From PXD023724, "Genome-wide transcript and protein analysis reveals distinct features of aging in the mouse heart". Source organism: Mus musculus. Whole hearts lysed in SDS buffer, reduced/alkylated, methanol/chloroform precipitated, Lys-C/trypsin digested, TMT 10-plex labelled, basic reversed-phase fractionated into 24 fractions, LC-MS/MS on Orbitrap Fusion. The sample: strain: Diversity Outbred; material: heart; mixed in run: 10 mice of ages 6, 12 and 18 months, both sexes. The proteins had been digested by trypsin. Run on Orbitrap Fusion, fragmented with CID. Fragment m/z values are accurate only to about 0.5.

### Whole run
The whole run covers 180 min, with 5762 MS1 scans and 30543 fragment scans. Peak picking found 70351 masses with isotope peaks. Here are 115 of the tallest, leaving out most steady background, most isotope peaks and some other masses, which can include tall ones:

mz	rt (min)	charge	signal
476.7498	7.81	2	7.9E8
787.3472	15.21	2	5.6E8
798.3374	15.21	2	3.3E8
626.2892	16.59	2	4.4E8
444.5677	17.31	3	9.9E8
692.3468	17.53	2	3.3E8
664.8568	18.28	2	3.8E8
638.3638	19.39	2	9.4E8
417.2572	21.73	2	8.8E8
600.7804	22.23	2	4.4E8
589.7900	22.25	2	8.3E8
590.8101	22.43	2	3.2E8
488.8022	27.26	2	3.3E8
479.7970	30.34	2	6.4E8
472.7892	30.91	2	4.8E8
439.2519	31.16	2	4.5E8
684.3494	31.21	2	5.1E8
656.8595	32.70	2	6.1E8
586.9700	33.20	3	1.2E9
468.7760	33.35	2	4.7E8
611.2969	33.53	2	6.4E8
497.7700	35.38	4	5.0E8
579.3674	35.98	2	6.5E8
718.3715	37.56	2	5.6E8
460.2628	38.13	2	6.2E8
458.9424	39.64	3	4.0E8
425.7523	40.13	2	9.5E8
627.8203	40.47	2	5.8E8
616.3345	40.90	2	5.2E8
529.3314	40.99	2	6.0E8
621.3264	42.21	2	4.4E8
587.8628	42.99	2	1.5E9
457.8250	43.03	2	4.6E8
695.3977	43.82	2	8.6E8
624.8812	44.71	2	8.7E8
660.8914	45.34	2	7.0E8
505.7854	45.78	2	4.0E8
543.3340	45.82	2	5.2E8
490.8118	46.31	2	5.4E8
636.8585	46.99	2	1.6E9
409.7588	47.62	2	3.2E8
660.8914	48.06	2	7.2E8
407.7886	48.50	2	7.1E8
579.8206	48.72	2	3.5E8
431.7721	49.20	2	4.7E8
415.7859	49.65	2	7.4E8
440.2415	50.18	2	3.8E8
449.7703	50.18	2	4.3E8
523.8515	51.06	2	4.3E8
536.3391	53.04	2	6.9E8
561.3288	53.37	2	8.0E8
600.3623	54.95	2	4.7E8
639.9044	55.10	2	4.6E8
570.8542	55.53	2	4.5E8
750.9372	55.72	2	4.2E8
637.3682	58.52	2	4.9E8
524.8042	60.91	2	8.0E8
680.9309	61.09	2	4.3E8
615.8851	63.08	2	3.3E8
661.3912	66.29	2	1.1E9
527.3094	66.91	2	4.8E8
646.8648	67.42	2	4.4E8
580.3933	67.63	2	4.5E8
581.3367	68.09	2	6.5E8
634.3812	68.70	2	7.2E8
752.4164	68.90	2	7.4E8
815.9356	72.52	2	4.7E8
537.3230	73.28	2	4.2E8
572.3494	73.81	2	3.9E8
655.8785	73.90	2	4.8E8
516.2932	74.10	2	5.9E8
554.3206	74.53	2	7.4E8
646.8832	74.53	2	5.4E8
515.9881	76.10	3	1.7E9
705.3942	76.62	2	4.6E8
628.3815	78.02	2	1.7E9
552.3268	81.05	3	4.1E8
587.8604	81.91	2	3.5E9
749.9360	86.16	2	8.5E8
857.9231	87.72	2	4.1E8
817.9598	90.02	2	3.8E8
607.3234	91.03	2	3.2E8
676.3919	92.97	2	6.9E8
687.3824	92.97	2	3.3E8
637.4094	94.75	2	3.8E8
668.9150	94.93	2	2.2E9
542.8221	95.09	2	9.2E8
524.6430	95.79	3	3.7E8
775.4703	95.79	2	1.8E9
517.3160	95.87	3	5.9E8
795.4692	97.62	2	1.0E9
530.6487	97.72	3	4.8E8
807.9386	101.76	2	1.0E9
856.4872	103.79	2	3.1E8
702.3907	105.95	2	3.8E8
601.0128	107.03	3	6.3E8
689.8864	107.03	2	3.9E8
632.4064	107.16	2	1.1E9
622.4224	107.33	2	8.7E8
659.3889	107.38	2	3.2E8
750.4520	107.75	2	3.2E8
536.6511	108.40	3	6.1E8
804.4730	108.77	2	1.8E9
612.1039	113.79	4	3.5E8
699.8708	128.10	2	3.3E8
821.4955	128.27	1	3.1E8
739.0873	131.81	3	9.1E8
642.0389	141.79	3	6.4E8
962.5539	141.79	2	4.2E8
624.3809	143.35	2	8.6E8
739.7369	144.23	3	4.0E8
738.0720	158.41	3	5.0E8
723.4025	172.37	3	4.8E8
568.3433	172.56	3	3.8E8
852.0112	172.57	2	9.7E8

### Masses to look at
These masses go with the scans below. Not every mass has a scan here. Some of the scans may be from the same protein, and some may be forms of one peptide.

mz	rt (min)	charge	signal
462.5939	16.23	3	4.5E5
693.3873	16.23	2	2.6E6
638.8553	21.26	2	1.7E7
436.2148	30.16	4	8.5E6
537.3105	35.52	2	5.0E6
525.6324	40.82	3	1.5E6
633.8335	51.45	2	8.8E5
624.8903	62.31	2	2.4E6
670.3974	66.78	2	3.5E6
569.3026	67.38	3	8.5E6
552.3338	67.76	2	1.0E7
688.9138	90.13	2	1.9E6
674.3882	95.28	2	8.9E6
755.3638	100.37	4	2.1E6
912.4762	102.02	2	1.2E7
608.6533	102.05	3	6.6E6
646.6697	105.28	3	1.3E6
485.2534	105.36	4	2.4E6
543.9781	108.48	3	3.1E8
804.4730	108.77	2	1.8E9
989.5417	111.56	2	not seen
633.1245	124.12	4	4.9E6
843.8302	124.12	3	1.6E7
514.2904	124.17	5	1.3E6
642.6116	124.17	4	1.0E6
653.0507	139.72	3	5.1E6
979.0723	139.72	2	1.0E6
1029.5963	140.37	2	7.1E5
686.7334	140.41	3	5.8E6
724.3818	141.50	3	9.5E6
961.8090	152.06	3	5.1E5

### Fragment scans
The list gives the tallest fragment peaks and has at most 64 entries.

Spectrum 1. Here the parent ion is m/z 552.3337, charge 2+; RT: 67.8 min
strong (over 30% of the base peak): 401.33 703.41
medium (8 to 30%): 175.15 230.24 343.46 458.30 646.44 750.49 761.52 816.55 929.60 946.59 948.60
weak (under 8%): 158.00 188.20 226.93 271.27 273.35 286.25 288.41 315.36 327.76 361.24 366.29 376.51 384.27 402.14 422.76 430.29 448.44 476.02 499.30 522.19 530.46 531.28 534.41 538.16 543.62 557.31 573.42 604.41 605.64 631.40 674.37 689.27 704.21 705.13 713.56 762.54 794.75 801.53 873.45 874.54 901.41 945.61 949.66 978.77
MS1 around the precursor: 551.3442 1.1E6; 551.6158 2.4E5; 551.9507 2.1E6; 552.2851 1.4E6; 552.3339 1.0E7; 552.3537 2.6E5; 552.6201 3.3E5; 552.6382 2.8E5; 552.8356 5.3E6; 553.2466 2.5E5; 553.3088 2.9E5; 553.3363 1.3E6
Labelled peaks:
175.15  y1
401.33  y3
573.42  y5
674.37  y6
761.52  y7
343.46  b1
430.29  b2
703.41  b5
816.55  b6
929.60  b7
271.27  y2-NH3
384.27  y3-NH3
315.36  a1
402.14  y3 M+1
762.54  y7 M+1
Matches:
#1 (+229.16)-LSTGDLLR (99%)

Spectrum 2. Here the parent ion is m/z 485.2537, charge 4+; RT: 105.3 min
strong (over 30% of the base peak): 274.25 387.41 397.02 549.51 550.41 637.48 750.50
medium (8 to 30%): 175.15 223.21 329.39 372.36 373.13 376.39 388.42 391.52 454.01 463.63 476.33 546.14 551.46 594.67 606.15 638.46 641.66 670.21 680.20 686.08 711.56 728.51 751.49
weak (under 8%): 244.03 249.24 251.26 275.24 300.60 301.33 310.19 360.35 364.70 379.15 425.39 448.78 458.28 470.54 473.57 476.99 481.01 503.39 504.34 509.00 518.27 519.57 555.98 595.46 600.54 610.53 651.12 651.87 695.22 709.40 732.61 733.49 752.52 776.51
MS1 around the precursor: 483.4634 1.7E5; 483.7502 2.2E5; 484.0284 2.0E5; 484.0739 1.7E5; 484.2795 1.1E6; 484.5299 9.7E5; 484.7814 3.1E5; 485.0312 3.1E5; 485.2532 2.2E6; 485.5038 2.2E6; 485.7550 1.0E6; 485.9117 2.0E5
Labelled peaks:
175.15  y1
274.25  y2
387.41  y3
550.41  y4
637.48  y5
750.50  y6
549.51  y9++
606.15  y10++
641.66  y11++
670.21  y12++
301.33  b1
372.36  b2
600.54  b4
329.39  b5++
728.51  b6
776.51  b13++
732.61  y6-H2O
686.08  b12-H2O++
388.42  y3 M+1
551.46  y4 M+1
638.46  y5 M+1
751.49  y6 M+1
Matches:
#1 (+229.16)-AANNGALPPDLSYIVR + a calcium ion in place of two protons (+37.947 Da) (site open) (90%)

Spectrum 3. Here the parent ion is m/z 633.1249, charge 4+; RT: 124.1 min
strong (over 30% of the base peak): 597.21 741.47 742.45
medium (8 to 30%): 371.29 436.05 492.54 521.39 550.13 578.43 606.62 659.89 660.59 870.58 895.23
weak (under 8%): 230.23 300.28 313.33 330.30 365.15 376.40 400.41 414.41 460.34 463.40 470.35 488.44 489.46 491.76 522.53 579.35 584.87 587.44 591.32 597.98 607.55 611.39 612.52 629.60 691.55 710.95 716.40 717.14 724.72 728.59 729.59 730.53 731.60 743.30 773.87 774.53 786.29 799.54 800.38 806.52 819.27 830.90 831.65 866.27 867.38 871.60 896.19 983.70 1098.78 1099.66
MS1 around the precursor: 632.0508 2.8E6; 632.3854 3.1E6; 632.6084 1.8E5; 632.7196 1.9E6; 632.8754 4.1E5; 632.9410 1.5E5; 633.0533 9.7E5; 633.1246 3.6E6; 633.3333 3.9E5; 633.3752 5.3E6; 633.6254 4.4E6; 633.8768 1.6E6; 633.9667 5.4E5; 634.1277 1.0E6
Labelled peaks:
488.44  y4
741.47  y7
371.29  y7++
659.89  y10++
866.27  y14++
728.59  b5
799.54  b6
870.58  b7
436.05  b7++
983.70  b8
492.54  b8++
606.62  b10++
895.23  b13++
611.39  b4-H2O
550.13  y8++ or b9++
597.21  b10-H2O++ or b13+++
489.46  y4 M+1
742.45  y7 M+1
800.38  b6 M+1
871.60  b7 M+1
Matches:
#1 (+229.16)-IASQVAALDLGYK(+229.16)PGVEAIR (99%)

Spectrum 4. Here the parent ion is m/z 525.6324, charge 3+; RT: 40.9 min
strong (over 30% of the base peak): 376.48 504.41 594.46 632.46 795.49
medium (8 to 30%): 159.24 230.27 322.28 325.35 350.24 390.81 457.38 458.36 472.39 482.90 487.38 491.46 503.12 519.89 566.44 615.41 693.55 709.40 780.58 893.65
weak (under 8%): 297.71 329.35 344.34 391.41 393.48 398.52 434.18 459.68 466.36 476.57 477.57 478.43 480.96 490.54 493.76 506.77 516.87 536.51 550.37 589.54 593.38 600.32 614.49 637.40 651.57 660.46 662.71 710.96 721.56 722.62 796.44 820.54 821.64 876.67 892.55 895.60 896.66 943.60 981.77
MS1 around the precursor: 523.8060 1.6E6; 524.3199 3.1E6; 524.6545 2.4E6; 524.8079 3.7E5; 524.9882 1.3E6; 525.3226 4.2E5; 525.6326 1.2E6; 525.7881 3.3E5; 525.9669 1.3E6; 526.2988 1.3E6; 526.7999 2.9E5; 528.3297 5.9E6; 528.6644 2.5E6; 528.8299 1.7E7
Labelled peaks:
376.48  y1
504.41  y2
632.46  y3
795.49  y4
398.52  y4++
491.46  y5++
344.34  b1
457.38  b2
594.46  b3
297.71  b3++
780.58  b4
390.81  b4++
943.60  b5
472.39  b5++
536.51  b6++
487.38  y2-NH3
614.49  y3-H2O
615.41  y3-NH3
566.44  a3
519.89  prec-H2O+++
159.24  imm. W
796.44  y4 M+1
Matches:
#1 (+229.16)-NLHWYQQK(+229.16) (99%)

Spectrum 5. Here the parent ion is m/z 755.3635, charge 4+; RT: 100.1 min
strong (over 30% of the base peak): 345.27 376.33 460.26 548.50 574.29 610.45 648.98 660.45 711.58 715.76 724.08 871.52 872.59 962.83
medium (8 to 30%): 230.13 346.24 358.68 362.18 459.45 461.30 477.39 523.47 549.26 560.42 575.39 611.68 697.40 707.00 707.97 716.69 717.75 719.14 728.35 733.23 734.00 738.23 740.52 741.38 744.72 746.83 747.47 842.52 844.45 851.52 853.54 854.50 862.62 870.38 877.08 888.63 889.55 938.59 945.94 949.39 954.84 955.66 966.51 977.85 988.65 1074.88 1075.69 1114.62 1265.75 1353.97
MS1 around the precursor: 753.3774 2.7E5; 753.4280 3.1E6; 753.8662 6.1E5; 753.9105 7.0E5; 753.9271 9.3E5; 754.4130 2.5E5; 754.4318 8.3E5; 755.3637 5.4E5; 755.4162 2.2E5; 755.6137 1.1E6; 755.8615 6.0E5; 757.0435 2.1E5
Labelled peaks: none
Matches: unknown

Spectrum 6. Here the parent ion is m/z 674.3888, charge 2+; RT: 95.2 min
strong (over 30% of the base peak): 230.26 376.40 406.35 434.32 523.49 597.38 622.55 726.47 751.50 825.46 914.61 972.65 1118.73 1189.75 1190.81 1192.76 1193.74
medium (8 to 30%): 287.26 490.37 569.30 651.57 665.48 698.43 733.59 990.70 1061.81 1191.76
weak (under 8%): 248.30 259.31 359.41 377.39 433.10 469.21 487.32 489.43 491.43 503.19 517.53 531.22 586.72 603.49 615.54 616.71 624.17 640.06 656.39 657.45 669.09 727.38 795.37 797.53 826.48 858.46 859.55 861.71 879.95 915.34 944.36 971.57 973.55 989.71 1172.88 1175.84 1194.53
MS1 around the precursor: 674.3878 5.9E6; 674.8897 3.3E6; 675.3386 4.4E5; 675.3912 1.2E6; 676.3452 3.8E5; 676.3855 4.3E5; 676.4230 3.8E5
Labelled peaks:
376.40  y1
523.49  y2
622.55  y3
751.50  y4
914.61  y5
1061.81  y6
287.26  b1
434.32  b2
597.38  b3
726.47  b4
825.46  b5
972.65  b6
359.41  y1-NH3
733.59  y4-H2O
259.31  a1
406.35  a2
569.30  a3
698.43  a4
797.53  a5
665.48  prec-H2O++
377.39  y1 M+1
727.38  b4 M+1
826.48  b5 M+1
973.55  b6 M+1
Matches:
#1 (+229.16)-GFYEVFK(+229.16) (99%)

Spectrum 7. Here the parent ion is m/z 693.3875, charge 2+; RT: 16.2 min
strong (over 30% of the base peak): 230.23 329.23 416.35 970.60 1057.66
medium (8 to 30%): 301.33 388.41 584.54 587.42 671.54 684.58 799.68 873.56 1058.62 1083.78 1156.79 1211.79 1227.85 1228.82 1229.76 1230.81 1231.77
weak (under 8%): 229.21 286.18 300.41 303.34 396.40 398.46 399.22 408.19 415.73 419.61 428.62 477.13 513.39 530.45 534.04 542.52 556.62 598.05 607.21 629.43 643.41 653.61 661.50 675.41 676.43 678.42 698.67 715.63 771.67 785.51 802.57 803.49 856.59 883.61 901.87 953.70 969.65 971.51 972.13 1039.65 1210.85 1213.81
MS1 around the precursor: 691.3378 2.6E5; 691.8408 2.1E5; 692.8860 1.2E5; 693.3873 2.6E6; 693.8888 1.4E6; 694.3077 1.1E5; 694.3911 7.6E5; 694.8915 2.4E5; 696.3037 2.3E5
Labelled peaks:
303.34  y2
530.45  y4
587.42  y5
715.63  y6
802.57  y7
873.56  y8
970.60  y9
1057.66  y10
329.23  b1
584.54  b4
671.54  b5
799.68  b6
856.59  b7
1083.78  b9
1211.79  b10
286.18  y2-NH3
785.51  y7-NH3
1039.65  y10-H2O
653.61  b5-H2O
301.33  a1
388.41  a2
643.41  a5
416.35  y3 or b2
684.58  prec-H2O++
803.49  y7 M+1
971.51  y9 M+1
1058.62  y10 M+1
Matches:
#1 (+229.16)-VSPASQGNLQR (99%)

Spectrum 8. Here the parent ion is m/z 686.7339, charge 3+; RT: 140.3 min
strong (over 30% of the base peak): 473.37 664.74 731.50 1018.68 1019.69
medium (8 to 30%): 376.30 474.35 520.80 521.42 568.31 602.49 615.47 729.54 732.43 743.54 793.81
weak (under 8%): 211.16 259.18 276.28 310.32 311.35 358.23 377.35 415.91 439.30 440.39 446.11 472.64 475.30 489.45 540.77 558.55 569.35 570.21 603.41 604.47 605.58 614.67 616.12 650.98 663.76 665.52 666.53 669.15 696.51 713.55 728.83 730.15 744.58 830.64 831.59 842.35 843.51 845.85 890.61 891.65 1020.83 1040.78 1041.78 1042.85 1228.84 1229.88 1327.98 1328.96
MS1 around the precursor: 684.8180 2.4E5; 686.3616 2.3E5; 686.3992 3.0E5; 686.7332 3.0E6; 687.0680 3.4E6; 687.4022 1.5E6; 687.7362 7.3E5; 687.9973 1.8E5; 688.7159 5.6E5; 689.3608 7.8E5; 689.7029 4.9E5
Labelled peaks:
376.30  y1
473.37  y2
602.49  y3
731.50  y4
830.64  y5
1040.78  y7
520.80  y7++
614.67  b4
743.54  b5
890.61  b6
1018.68  b7
558.55  b8++
1228.84  b9
1327.98  b10
664.74  b10++
793.81  b12++
713.55  y4-H2O
474.35  y2 M+1
732.43  y4 M+1
831.59  y5 M+1
891.65  b6 M+1
1041.78  y7 M+1
1229.88  b9 M+1
1328.96  b10 M+1
Matches:
#1 (+229.16)-TVLAEFQPLVEEPK(+229.16) (99%)

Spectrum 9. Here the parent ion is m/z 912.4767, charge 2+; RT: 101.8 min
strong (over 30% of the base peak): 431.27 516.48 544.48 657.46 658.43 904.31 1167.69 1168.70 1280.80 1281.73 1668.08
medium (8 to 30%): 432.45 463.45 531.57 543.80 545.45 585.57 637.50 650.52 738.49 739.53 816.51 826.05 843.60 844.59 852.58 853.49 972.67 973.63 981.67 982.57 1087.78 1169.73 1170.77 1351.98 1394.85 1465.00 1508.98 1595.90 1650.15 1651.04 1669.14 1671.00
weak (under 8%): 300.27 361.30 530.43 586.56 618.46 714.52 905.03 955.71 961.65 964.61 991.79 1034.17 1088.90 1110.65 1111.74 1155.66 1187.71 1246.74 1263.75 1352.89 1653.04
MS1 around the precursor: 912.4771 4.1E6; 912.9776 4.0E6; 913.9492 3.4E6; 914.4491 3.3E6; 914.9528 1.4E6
Labelled peaks:
361.30  y2
637.50  y4
738.49  y5
852.58  y6
981.67  y7
1110.65  y8
1167.69  y9
1280.80  y10
431.27  b2
544.48  b3
657.46  b4
714.52  b5
843.60  b6
972.67  b7
1187.71  b9
964.61  y7-NH3
1263.75  y10-NH3
955.71  b7-NH3
1170.77  b9-NH3
516.48  a3
432.45  b2 M+1
973.63  b7 M+1
Matches:
#1 (+229.16)-SNILGEENTYLWR (99%)

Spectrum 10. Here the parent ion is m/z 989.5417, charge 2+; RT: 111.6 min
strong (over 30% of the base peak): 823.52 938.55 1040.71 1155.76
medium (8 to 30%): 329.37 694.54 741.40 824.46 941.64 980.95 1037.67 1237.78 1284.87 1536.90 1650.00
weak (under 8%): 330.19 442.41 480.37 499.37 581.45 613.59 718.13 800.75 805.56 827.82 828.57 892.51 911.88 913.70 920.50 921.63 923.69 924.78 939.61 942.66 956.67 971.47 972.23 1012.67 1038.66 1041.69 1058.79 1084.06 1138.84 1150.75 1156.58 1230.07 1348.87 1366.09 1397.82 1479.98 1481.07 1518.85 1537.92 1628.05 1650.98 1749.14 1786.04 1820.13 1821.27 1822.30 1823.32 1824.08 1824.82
Labelled peaks:
480.37  y4
581.45  y5
694.54  y6
823.52  y7
938.55  y8
1037.67  y9
1150.75  y10
1237.78  y11
1479.98  y13
1536.90  y14
1650.00  y15
329.37  b1
442.41  b2
499.37  b3
613.59  b4
741.40  b5
828.57  b6
941.64  b7
1040.71  b8
1155.76  b9
1284.87  b10
1397.82  b11
805.56  y7-H2O
920.50  y8-H2O
1348.87  y12-NH3
1518.85  y14-H2O
923.69  b7-H2O
1138.84  b9-NH3
1628.05  b13-H2O
1786.04  b15-H2O
913.70  a7
1012.67  a8
980.95  prec-H2O++
824.46  y7 M+1
924.78  b7-H2O M+1
939.61  y8 M+1
942.66  b7 M+1
1038.66  y9 M+1
1041.69  b8 M+1
1156.58  b9 M+1
1481.07  y13 M+1
1537.92  y14 M+1
1650.98  y15 M+1
Matches:
#1 (+229.16)-VIGNQSLVN(+0.98)ELTFSAR (99%)

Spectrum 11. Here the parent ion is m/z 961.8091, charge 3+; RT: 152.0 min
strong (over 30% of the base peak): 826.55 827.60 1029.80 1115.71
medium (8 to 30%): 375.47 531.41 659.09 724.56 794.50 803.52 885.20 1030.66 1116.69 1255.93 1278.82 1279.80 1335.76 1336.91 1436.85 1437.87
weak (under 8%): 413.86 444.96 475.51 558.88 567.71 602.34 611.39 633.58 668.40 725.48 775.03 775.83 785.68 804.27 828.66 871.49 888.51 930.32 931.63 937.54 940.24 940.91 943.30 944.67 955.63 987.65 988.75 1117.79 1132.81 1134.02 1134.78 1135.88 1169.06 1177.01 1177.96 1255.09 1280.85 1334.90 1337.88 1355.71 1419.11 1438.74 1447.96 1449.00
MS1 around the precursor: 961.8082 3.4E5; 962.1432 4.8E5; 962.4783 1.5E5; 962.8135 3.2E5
Labelled peaks:
375.47  y3
531.41  y5
826.55  y8
413.86  y8++
955.63  y9
1115.71  y10
1278.82  y11
1335.76  y12
1436.85  y13
888.51  b6
444.96  b6++
987.65  b7
1134.78  b8
611.39  b9++
1334.90  b10
1447.96  b11
724.56  b11++
775.03  b12++
803.52  b13++
885.20  b14++
1029.80  b16++
937.54  y9-H2O
659.09  b10-H2O++
794.50  b13-H2O++
827.60  y8 M+1
1279.80  y11 M+1
1336.91  y12 M+1
1437.87  y13 M+1
1449.00  b11 M+1
Matches:
#1 (+229.16)-HGGEDYVFSLLTGYC(+57.02)EPPTGVSLR (99%)

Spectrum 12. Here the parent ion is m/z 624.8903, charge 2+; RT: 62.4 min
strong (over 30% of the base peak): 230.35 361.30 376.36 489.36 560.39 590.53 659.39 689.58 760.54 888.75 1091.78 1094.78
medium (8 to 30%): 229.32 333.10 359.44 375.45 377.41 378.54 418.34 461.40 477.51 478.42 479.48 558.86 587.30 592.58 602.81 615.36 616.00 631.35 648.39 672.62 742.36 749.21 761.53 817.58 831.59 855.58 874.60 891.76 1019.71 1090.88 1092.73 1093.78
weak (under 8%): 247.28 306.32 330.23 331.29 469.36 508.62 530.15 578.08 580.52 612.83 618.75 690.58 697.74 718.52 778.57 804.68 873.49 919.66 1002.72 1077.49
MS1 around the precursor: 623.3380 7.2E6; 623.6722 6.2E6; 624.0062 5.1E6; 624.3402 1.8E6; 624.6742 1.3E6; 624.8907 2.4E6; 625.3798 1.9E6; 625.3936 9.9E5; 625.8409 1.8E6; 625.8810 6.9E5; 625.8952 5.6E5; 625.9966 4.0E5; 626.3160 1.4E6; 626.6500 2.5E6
Labelled peaks:
376.36  y1
590.53  y3
689.58  y4
831.59  y6
888.75  y7
361.30  b1
418.34  b2
560.39  b4
659.39  b5
873.49  b7
855.58  b7-H2O
461.40  a3
489.36  b3 or y2
760.54  y5 or b6
616.00  prec-H2O++
377.41  y1 M+1
690.58  y4 M+1
Matches:
#1 (+229.16)-MGAAVTLK(+229.16) (99%)

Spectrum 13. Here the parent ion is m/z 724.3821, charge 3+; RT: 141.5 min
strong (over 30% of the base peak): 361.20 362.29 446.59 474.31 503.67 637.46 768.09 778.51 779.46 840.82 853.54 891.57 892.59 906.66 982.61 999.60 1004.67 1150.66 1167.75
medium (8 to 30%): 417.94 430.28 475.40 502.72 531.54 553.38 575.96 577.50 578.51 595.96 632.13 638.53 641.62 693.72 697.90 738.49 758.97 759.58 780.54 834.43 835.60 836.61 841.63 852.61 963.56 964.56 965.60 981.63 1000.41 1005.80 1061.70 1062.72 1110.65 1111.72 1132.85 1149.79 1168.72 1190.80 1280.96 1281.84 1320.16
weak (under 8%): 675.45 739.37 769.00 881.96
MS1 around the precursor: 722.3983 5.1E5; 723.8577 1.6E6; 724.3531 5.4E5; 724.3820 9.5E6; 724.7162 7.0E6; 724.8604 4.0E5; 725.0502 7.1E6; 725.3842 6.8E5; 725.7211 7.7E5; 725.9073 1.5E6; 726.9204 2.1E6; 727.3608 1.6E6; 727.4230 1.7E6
Against scan 9, this peptide measures about 347.19 Da heavier. Shared peaks include scan 9's y2, y4, y5, y6, y7, y8 and y9. Moved by the same mass: that scan's b2 to 778.51 (b5 here), b3 to 891.57 (b6 here), b4 to 1004.67 (b7 here), b5 to 1061.70 (b8 here), b6 to 1190.80 (b9 here).
Labelled peaks:
361.20  y2
474.31  y3
637.46  y4
738.49  y5
852.61  y6
981.63  y7
1110.65  y8
1167.75  y9
577.50  b3
778.51  b5
891.57  b6
1004.67  b7
1061.70  b8
531.54  b8++
1190.80  b9
595.96  b9++
768.09  b12++
963.56  y7-H2O
964.56  y7-NH3
758.97  b12-H2O++
362.29  y2 M+1
475.40  y3 M+1
638.53  y4 M+1
739.37  y5 M+1
779.46  b5 M+1
892.59  b6 M+1
965.60  y7-NH3 M+1
1005.80  b7 M+1
1111.72  y8 M+1
1168.72  y9 M+1
Matches:
#1 (+229.16)-ALYSNILGEENTYLWR (99%)

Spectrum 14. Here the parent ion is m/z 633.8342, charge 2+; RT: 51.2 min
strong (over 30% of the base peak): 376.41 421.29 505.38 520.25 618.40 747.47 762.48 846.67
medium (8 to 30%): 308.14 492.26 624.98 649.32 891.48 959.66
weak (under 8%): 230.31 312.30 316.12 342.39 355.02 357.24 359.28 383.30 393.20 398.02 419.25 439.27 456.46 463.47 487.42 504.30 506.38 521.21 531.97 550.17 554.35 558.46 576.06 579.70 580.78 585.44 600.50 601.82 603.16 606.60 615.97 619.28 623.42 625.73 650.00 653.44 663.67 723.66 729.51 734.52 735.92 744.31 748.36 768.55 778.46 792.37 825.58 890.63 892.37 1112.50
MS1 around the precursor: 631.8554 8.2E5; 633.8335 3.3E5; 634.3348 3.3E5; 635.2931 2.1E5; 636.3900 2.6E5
Labelled peaks:
376.41  y1
505.38  y2
618.40  y3
747.47  y4
846.67  y5
959.66  y6
308.14  b2
421.29  b3
520.25  b4
649.32  b5
762.48  b6
891.48  b7
359.28  y1-NH3
487.42  y2-H2O
600.50  y3-H2O
729.51  y4-H2O
744.31  b6-H2O
393.20  a3
492.26  a4
624.98  prec-H2O++
506.38  y2 M+1
521.21  b4 M+1
619.28  y3 M+1
748.36  y4 M+1
892.37  b7 M+1
Matches:
#1 M(+15.99)C(+57.02)LVEIEK(+229.16) (99%)

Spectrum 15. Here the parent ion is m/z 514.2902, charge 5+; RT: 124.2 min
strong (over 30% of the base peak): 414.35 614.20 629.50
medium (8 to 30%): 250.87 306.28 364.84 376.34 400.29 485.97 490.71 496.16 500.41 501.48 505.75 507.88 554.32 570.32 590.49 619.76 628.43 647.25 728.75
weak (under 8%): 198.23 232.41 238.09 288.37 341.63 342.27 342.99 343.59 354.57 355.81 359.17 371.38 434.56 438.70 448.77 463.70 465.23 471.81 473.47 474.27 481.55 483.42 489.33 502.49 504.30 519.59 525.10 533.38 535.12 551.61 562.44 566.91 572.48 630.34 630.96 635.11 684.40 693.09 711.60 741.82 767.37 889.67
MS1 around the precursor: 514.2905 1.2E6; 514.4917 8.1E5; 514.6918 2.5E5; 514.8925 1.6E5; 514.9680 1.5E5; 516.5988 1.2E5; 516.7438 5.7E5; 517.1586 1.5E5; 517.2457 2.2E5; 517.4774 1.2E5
Labelled peaks:
288.37  y2
590.49  y14+++
614.20  y15+++
647.25  y16+++
414.35  b2
501.48  b3
629.50  b4
728.75  b5
364.84  b5++
483.42  b3-H2O
473.47  a3
502.49  b3 M+1
630.34  b4 M+1
Matches:
#1 (+229.16)-IASQVAALDLGYK(+229.16)PGVEAIR with a calcium ion in place of two protons (+37.947 Da); the site is not settled (90%)

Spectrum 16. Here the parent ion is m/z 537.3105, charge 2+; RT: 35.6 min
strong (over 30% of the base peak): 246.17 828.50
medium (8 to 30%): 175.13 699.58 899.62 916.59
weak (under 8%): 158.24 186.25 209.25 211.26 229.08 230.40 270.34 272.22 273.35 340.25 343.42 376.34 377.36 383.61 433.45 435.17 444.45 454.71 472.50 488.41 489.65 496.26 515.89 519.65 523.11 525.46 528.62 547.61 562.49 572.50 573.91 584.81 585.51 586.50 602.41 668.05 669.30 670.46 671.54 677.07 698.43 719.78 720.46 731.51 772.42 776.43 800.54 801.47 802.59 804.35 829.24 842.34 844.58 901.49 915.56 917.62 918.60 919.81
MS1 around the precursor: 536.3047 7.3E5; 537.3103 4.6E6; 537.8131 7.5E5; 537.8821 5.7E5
Labelled peaks:
175.13  y1
246.17  y2
602.41  y5
731.51  y6
343.42  b1
472.50  b2
586.50  b3
699.58  b4
828.50  b5
899.62  b6
158.24  y1-NH3
800.54  a5
Matches:
#1 (+229.16)-LENLEAR (98%)

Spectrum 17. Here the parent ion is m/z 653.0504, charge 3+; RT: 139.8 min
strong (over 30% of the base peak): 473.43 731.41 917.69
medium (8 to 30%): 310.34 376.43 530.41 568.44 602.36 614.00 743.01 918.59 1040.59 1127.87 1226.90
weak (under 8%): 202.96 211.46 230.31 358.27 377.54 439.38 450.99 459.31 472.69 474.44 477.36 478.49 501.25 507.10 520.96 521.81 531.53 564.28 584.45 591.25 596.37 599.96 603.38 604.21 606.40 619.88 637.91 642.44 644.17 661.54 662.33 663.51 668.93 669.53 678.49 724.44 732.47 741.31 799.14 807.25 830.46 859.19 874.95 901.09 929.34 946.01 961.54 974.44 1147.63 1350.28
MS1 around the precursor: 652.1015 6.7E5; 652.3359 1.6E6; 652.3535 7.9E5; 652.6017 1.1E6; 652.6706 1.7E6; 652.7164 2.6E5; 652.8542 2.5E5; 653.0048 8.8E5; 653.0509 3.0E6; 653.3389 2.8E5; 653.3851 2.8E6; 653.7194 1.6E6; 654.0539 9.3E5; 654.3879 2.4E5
Relative to scan 8, the neutral mass is about 101.05 Da lighter. Shared peaks include scan 8's y1, y2, y3, y4, y5, y7 and y7++. Shifted by that mass, divided by the ion's charge: scan 8's b5 to 642.44 (b4 here), b7 to 917.69 (b6 here), b9 to 1127.87 (b8 here), b10 to 1226.90 (b9 here), b10++ to 614.00 (b9++ here).
Labelled peaks:
376.43  y1
473.43  y2
602.36  y3
731.41  y4
830.46  y5
1040.59  y7
520.96  y7++
642.44  b4
917.69  b6
459.31  b6++
1127.87  b8
1226.90  b9
614.00  b9++
678.49  b10++
743.01  b11++
584.45  y3-H2O
377.54  y1 M+1
474.44  y2 M+1
603.38  y3 M+1
732.47  y4 M+1
918.59  b6 M+1
Matches:
#1 (+229.16)-VLAEFQPLVEEPK(+229.16) (99%)

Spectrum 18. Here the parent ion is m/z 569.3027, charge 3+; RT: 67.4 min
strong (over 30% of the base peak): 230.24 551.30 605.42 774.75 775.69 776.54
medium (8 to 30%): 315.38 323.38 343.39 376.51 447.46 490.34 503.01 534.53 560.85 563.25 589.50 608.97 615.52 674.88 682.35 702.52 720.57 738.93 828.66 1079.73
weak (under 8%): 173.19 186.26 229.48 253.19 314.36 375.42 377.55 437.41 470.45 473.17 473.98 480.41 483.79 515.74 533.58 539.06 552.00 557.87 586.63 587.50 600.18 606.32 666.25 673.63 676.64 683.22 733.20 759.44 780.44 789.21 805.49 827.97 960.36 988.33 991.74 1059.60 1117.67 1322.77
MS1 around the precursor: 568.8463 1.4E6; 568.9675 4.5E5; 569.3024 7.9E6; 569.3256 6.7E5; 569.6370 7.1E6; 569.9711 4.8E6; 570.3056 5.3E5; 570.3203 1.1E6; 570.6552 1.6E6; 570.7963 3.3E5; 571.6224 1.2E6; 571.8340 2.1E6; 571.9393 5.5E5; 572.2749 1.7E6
Labelled peaks:
376.51  y1
447.46  y2
534.53  y3
605.42  y4
1117.67  y9
608.97  y10++
682.35  y11++
343.39  b1
490.34  b2
589.50  b3
676.64  b4
551.30  b8++
315.38  a1
377.55  y1 M+1
606.32  y4 M+1
Matches:
#1 (+229.16)-LFVSGAC(+57.02)DASAK(+229.16) + a sodium ion in place of a proton (+21.982 Da) (site open) (90%)

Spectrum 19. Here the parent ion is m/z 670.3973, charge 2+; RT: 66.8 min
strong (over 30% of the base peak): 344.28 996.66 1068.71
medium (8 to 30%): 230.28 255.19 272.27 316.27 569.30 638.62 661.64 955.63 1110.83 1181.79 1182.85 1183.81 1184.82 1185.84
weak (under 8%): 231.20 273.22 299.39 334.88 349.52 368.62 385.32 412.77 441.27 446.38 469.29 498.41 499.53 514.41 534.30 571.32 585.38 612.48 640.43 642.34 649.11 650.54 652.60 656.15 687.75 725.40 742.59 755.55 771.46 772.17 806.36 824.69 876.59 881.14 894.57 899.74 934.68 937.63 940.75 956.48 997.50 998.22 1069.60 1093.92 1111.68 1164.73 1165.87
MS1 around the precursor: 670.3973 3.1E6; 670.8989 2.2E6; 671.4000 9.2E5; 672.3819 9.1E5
Labelled peaks:
272.27  y2
385.32  y3
498.41  y4
585.38  y5
771.46  y7
899.74  y8
996.66  y9
344.28  b1
441.27  b2
569.30  b3
755.55  b5
955.63  b7
1068.71  b8
255.19  y2-NH3
650.54  b4-H2O
937.63  b7-H2O
316.27  a1
640.43  a4
661.64  prec-H2O++
956.48  b7 M+1
997.50  y9 M+1
1069.60  b8 M+1
Matches:
#1 (+229.16)-NPQVSSLLPR (99%)

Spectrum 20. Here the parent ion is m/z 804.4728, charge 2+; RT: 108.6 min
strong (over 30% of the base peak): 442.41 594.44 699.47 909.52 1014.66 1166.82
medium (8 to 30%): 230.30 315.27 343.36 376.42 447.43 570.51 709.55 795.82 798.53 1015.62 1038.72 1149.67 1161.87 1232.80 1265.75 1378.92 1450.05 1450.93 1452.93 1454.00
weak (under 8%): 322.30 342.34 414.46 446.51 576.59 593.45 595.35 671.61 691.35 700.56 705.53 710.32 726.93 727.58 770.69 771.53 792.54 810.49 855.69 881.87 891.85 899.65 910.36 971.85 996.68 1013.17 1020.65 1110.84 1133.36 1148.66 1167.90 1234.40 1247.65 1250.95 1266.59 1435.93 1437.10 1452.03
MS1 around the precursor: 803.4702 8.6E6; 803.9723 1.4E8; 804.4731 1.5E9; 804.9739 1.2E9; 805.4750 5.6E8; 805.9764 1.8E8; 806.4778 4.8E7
Labelled peaks:
376.42  y1
447.43  y2
594.44  y3
709.55  y4
810.49  y5
909.52  y6
1038.72  y7
1166.82  y8
1265.75  y9
343.36  b1
442.41  b2
570.51  b3
699.47  b4
798.53  b5
899.65  b6
1014.66  b7
1161.87  b8
1232.80  b9
576.59  y3-H2O
792.54  y5-H2O
446.51  y6-H2O++
1020.65  y7-H2O
1148.66  y8-H2O
1149.67  y8-NH3
1247.65  y9-H2O
996.68  b7-H2O
315.27  a1
414.46  a2
671.61  a4
770.69  a5
795.82  prec-H2O++
595.35  y3 M+1
700.56  b4 M+1
910.36  y6 M+1
1015.62  b7 M+1
1167.90  y8 M+1
1266.59  y9 M+1
Matches:
#1 (+229.16)-LVQEVTDFAK(+229.16) (99%)

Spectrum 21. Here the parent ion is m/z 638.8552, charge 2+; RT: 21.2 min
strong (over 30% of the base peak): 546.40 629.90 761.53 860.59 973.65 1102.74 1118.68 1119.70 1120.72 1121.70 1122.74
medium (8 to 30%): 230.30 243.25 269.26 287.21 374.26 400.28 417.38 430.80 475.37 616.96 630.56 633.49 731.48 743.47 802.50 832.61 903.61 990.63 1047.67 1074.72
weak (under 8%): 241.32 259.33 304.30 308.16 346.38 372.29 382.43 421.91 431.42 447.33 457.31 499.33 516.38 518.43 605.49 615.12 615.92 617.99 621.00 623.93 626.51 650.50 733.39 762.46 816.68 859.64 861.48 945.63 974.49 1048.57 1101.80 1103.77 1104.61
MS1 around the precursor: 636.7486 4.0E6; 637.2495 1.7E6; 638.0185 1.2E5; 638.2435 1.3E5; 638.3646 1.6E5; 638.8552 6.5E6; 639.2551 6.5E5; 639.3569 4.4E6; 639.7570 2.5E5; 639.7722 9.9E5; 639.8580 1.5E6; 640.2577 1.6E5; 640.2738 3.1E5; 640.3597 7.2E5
Labelled peaks:
304.30  y2
417.38  y3
516.38  y4
731.48  y6
802.50  y7
903.61  y8
990.63  y9
374.26  b2
475.37  b3
546.40  b4
633.49  b5
761.53  b6
860.59  b7
973.65  b8
1102.74  b9
400.28  y3-NH3
499.33  y4-NH3
626.51  y5-H2O
457.31  b3-H2O
743.47  b6-H2O
259.33  a1
346.38  a2
447.33  a3
518.43  a4
605.49  a5
832.61  a7
945.63  a8
1074.72  a9
287.21  b1 or y2-NH3
629.90  prec-H2O++
762.46  b6 M+1
861.48  b7 M+1
974.49  b8 M+1
1103.77  b9 M+1
Matches:
#1 (+229.16)-GSTASQVLQ(+0.98)R (99%)

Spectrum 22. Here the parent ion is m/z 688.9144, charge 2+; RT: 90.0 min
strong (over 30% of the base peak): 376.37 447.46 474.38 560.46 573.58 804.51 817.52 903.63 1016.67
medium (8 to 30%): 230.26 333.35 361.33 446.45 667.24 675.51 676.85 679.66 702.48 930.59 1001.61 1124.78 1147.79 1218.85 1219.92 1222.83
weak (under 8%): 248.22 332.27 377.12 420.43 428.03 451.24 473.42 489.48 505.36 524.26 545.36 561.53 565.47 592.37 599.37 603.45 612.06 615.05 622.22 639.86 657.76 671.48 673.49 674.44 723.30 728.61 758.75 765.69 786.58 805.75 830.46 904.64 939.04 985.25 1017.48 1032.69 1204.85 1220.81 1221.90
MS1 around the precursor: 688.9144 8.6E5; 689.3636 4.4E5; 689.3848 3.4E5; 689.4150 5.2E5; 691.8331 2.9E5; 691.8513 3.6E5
Labelled peaks:
376.37  y1
447.46  y2
560.46  y3
675.51  y4
804.51  y5
903.63  y6
1016.67  y7
361.33  b1
474.38  b2
573.58  b3
702.48  b4
817.52  b5
930.59  b6
1001.61  b7
786.58  y5-H2O
333.35  a1
446.45  a2
545.36  a3
674.44  a4
561.53  y3 M+1
904.64  y6 M+1
1017.48  y7 M+1
Matches:
#1 (+229.16)-MLVEDIAK(+229.16) (99%)

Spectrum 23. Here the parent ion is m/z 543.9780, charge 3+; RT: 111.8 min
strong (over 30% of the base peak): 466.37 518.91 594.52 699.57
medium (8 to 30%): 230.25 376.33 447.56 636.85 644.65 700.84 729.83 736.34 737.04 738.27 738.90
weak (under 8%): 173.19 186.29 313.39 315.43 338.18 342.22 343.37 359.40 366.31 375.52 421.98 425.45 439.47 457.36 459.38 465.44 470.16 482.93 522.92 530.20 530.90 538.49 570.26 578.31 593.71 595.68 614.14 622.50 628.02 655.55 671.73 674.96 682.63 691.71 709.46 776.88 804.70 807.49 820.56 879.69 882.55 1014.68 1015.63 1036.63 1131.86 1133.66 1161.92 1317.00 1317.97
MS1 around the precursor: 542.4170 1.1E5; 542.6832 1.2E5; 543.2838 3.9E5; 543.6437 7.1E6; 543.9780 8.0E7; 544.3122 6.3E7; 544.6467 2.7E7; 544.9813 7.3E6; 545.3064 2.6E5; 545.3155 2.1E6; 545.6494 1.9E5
Against scan 20, the neutral mass is about 21.98 Da heavier. Shared peaks include that scan's b1, b4, y1, y2 and y3. Moved by the same mass: scan 20's b7 to 1036.63.
Labelled peaks:
376.33  y1
447.56  y2
594.52  y3
366.31  y4++
466.37  y6++
644.65  y9++
343.37  b1
699.57  b4
1036.63  b7
518.91  b7++
628.02  b9++
359.40  y1-NH3
457.36  y6-H2O++
315.43  a1
595.68  y3 M+1
Matches:
#1 (+229.16)-LVQEVTDFAK(+229.16) with a sodium ion in place of a proton (+21.982 Da) (unlocalised) (90%)

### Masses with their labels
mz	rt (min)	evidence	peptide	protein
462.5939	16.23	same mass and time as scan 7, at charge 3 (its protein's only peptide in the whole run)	(+229.16)-VSPASQGNLQR	Sec31b (rests on one peptide)
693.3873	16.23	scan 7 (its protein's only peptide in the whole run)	(+229.16)-VSPASQGNLQR	Sec31b (rests on one peptide)
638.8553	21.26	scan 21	(+229.16)-GSTASQVLQ(+0.98)R	Slc25a3
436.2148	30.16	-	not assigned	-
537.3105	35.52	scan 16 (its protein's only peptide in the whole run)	(+229.16)-LENLEAR	Predicted gene, 55359 (A0A2I3BQS8) (rests on one peptide)
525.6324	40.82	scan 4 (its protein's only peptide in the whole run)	(+229.16)-NLHWYQQK(+229.16)	Igkv4-81 (rests on one peptide)
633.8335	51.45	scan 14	M(+15.99)C(+57.02)LVEIEK(+229.16)	Ndufs1
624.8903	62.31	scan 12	(+229.16)-MGAAVTLK(+229.16)	Coq9
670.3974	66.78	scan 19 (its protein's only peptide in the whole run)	(+229.16)-NPQVSSLLPR	Steap4 (rests on one peptide)
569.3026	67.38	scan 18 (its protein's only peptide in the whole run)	(+229.16)-LFVSGAC(+57.02)DASAK(+229.16), carrying a sodium ion in place of a proton (+21.982 Da) at an undetermined site	Gnb1 (rests on one peptide)
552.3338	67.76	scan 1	(+229.16)-LSTGDLLR	Ak1
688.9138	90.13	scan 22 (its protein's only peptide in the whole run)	(+229.16)-MLVEDIAK(+229.16)	Ggt5 (rests on one peptide)
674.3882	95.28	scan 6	(+229.16)-GFYEVFK(+229.16)	Slc25a3
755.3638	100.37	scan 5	not assigned	-
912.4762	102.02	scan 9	(+229.16)-SNILGEENTYLWR	Slc25a3
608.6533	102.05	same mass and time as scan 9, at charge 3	(+229.16)-SNILGEENTYLWR	Slc25a3
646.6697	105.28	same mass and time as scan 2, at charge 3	(+229.16)-AANNGALPPDLSYIVR, carrying a calcium ion in place of two protons (+37.947 Da) at an undetermined site	Cyc1
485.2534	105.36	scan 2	(+229.16)-AANNGALPPDLSYIVR with a calcium ion in place of two protons (+37.947 Da) (unlocalised)	Cyc1
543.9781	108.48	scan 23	(+229.16)-LVQEVTDFAK(+229.16) + a sodium ion in place of a proton (+21.982 Da) (site open)	Alb
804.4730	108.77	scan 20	(+229.16)-LVQEVTDFAK(+229.16)	Alb
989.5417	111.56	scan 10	(+229.16)-VIGNQSLVN(+0.98)ELTFSAR	Ech1
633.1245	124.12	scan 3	(+229.16)-IASQVAALDLGYK(+229.16)PGVEAIR	Ndufs1
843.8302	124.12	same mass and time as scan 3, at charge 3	(+229.16)-IASQVAALDLGYK(+229.16)PGVEAIR	Ndufs1
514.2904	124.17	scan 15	(+229.16)-IASQVAALDLGYK(+229.16)PGVEAIR, carrying a calcium ion in place of two protons (+37.947 Da) at an undetermined site	Ndufs1
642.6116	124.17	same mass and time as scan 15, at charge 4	(+229.16)-IASQVAALDLGYK(+229.16)PGVEAIR with a calcium ion in place of two protons (+37.947 Da) (unlocalised)	Ndufs1
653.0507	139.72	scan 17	(+229.16)-VLAEFQPLVEEPK(+229.16)	Alb
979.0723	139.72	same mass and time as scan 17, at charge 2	(+229.16)-VLAEFQPLVEEPK(+229.16)	Alb
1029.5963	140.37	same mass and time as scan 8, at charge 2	(+229.16)-TVLAEFQPLVEEPK(+229.16)	Alb
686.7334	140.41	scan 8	(+229.16)-TVLAEFQPLVEEPK(+229.16)	Alb
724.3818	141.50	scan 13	(+229.16)-ALYSNILGEENTYLWR	Slc25a3
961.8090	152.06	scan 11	(+229.16)-HGGEDYVFSLLTGYC(+57.02)EPPTGVSLR	Cyc1

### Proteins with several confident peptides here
- Scans 2 and 11: 2 peptides of Cytochrome c1, heme protein, mitochondrial (Cyc1, Q9D0M3). These scans cover residues 187-202 and 205-228 of its 325 residues.
- Scans 3, 14 and 15: 2 peptides of NADH-ubiquinone oxidoreductase 75 kDa subunit, mitochondrial (Ndufs1, Q91VD9). These scans cover residues 77-84 and 519-538 of its 727 residues.
- Scans 6, 9, 13 and 21: 4 peptides of Solute carrier family 25 member 3 (Slc25a3, Q8VEM8). These scans cover residues 134-156 and 291-300 of its 357 residues.
- Scans 8, 17, 20 and 23: 3 peptides of Albumin (Alb, P07724). These scans cover residues 66-75 and 396-409 of its 608 residues.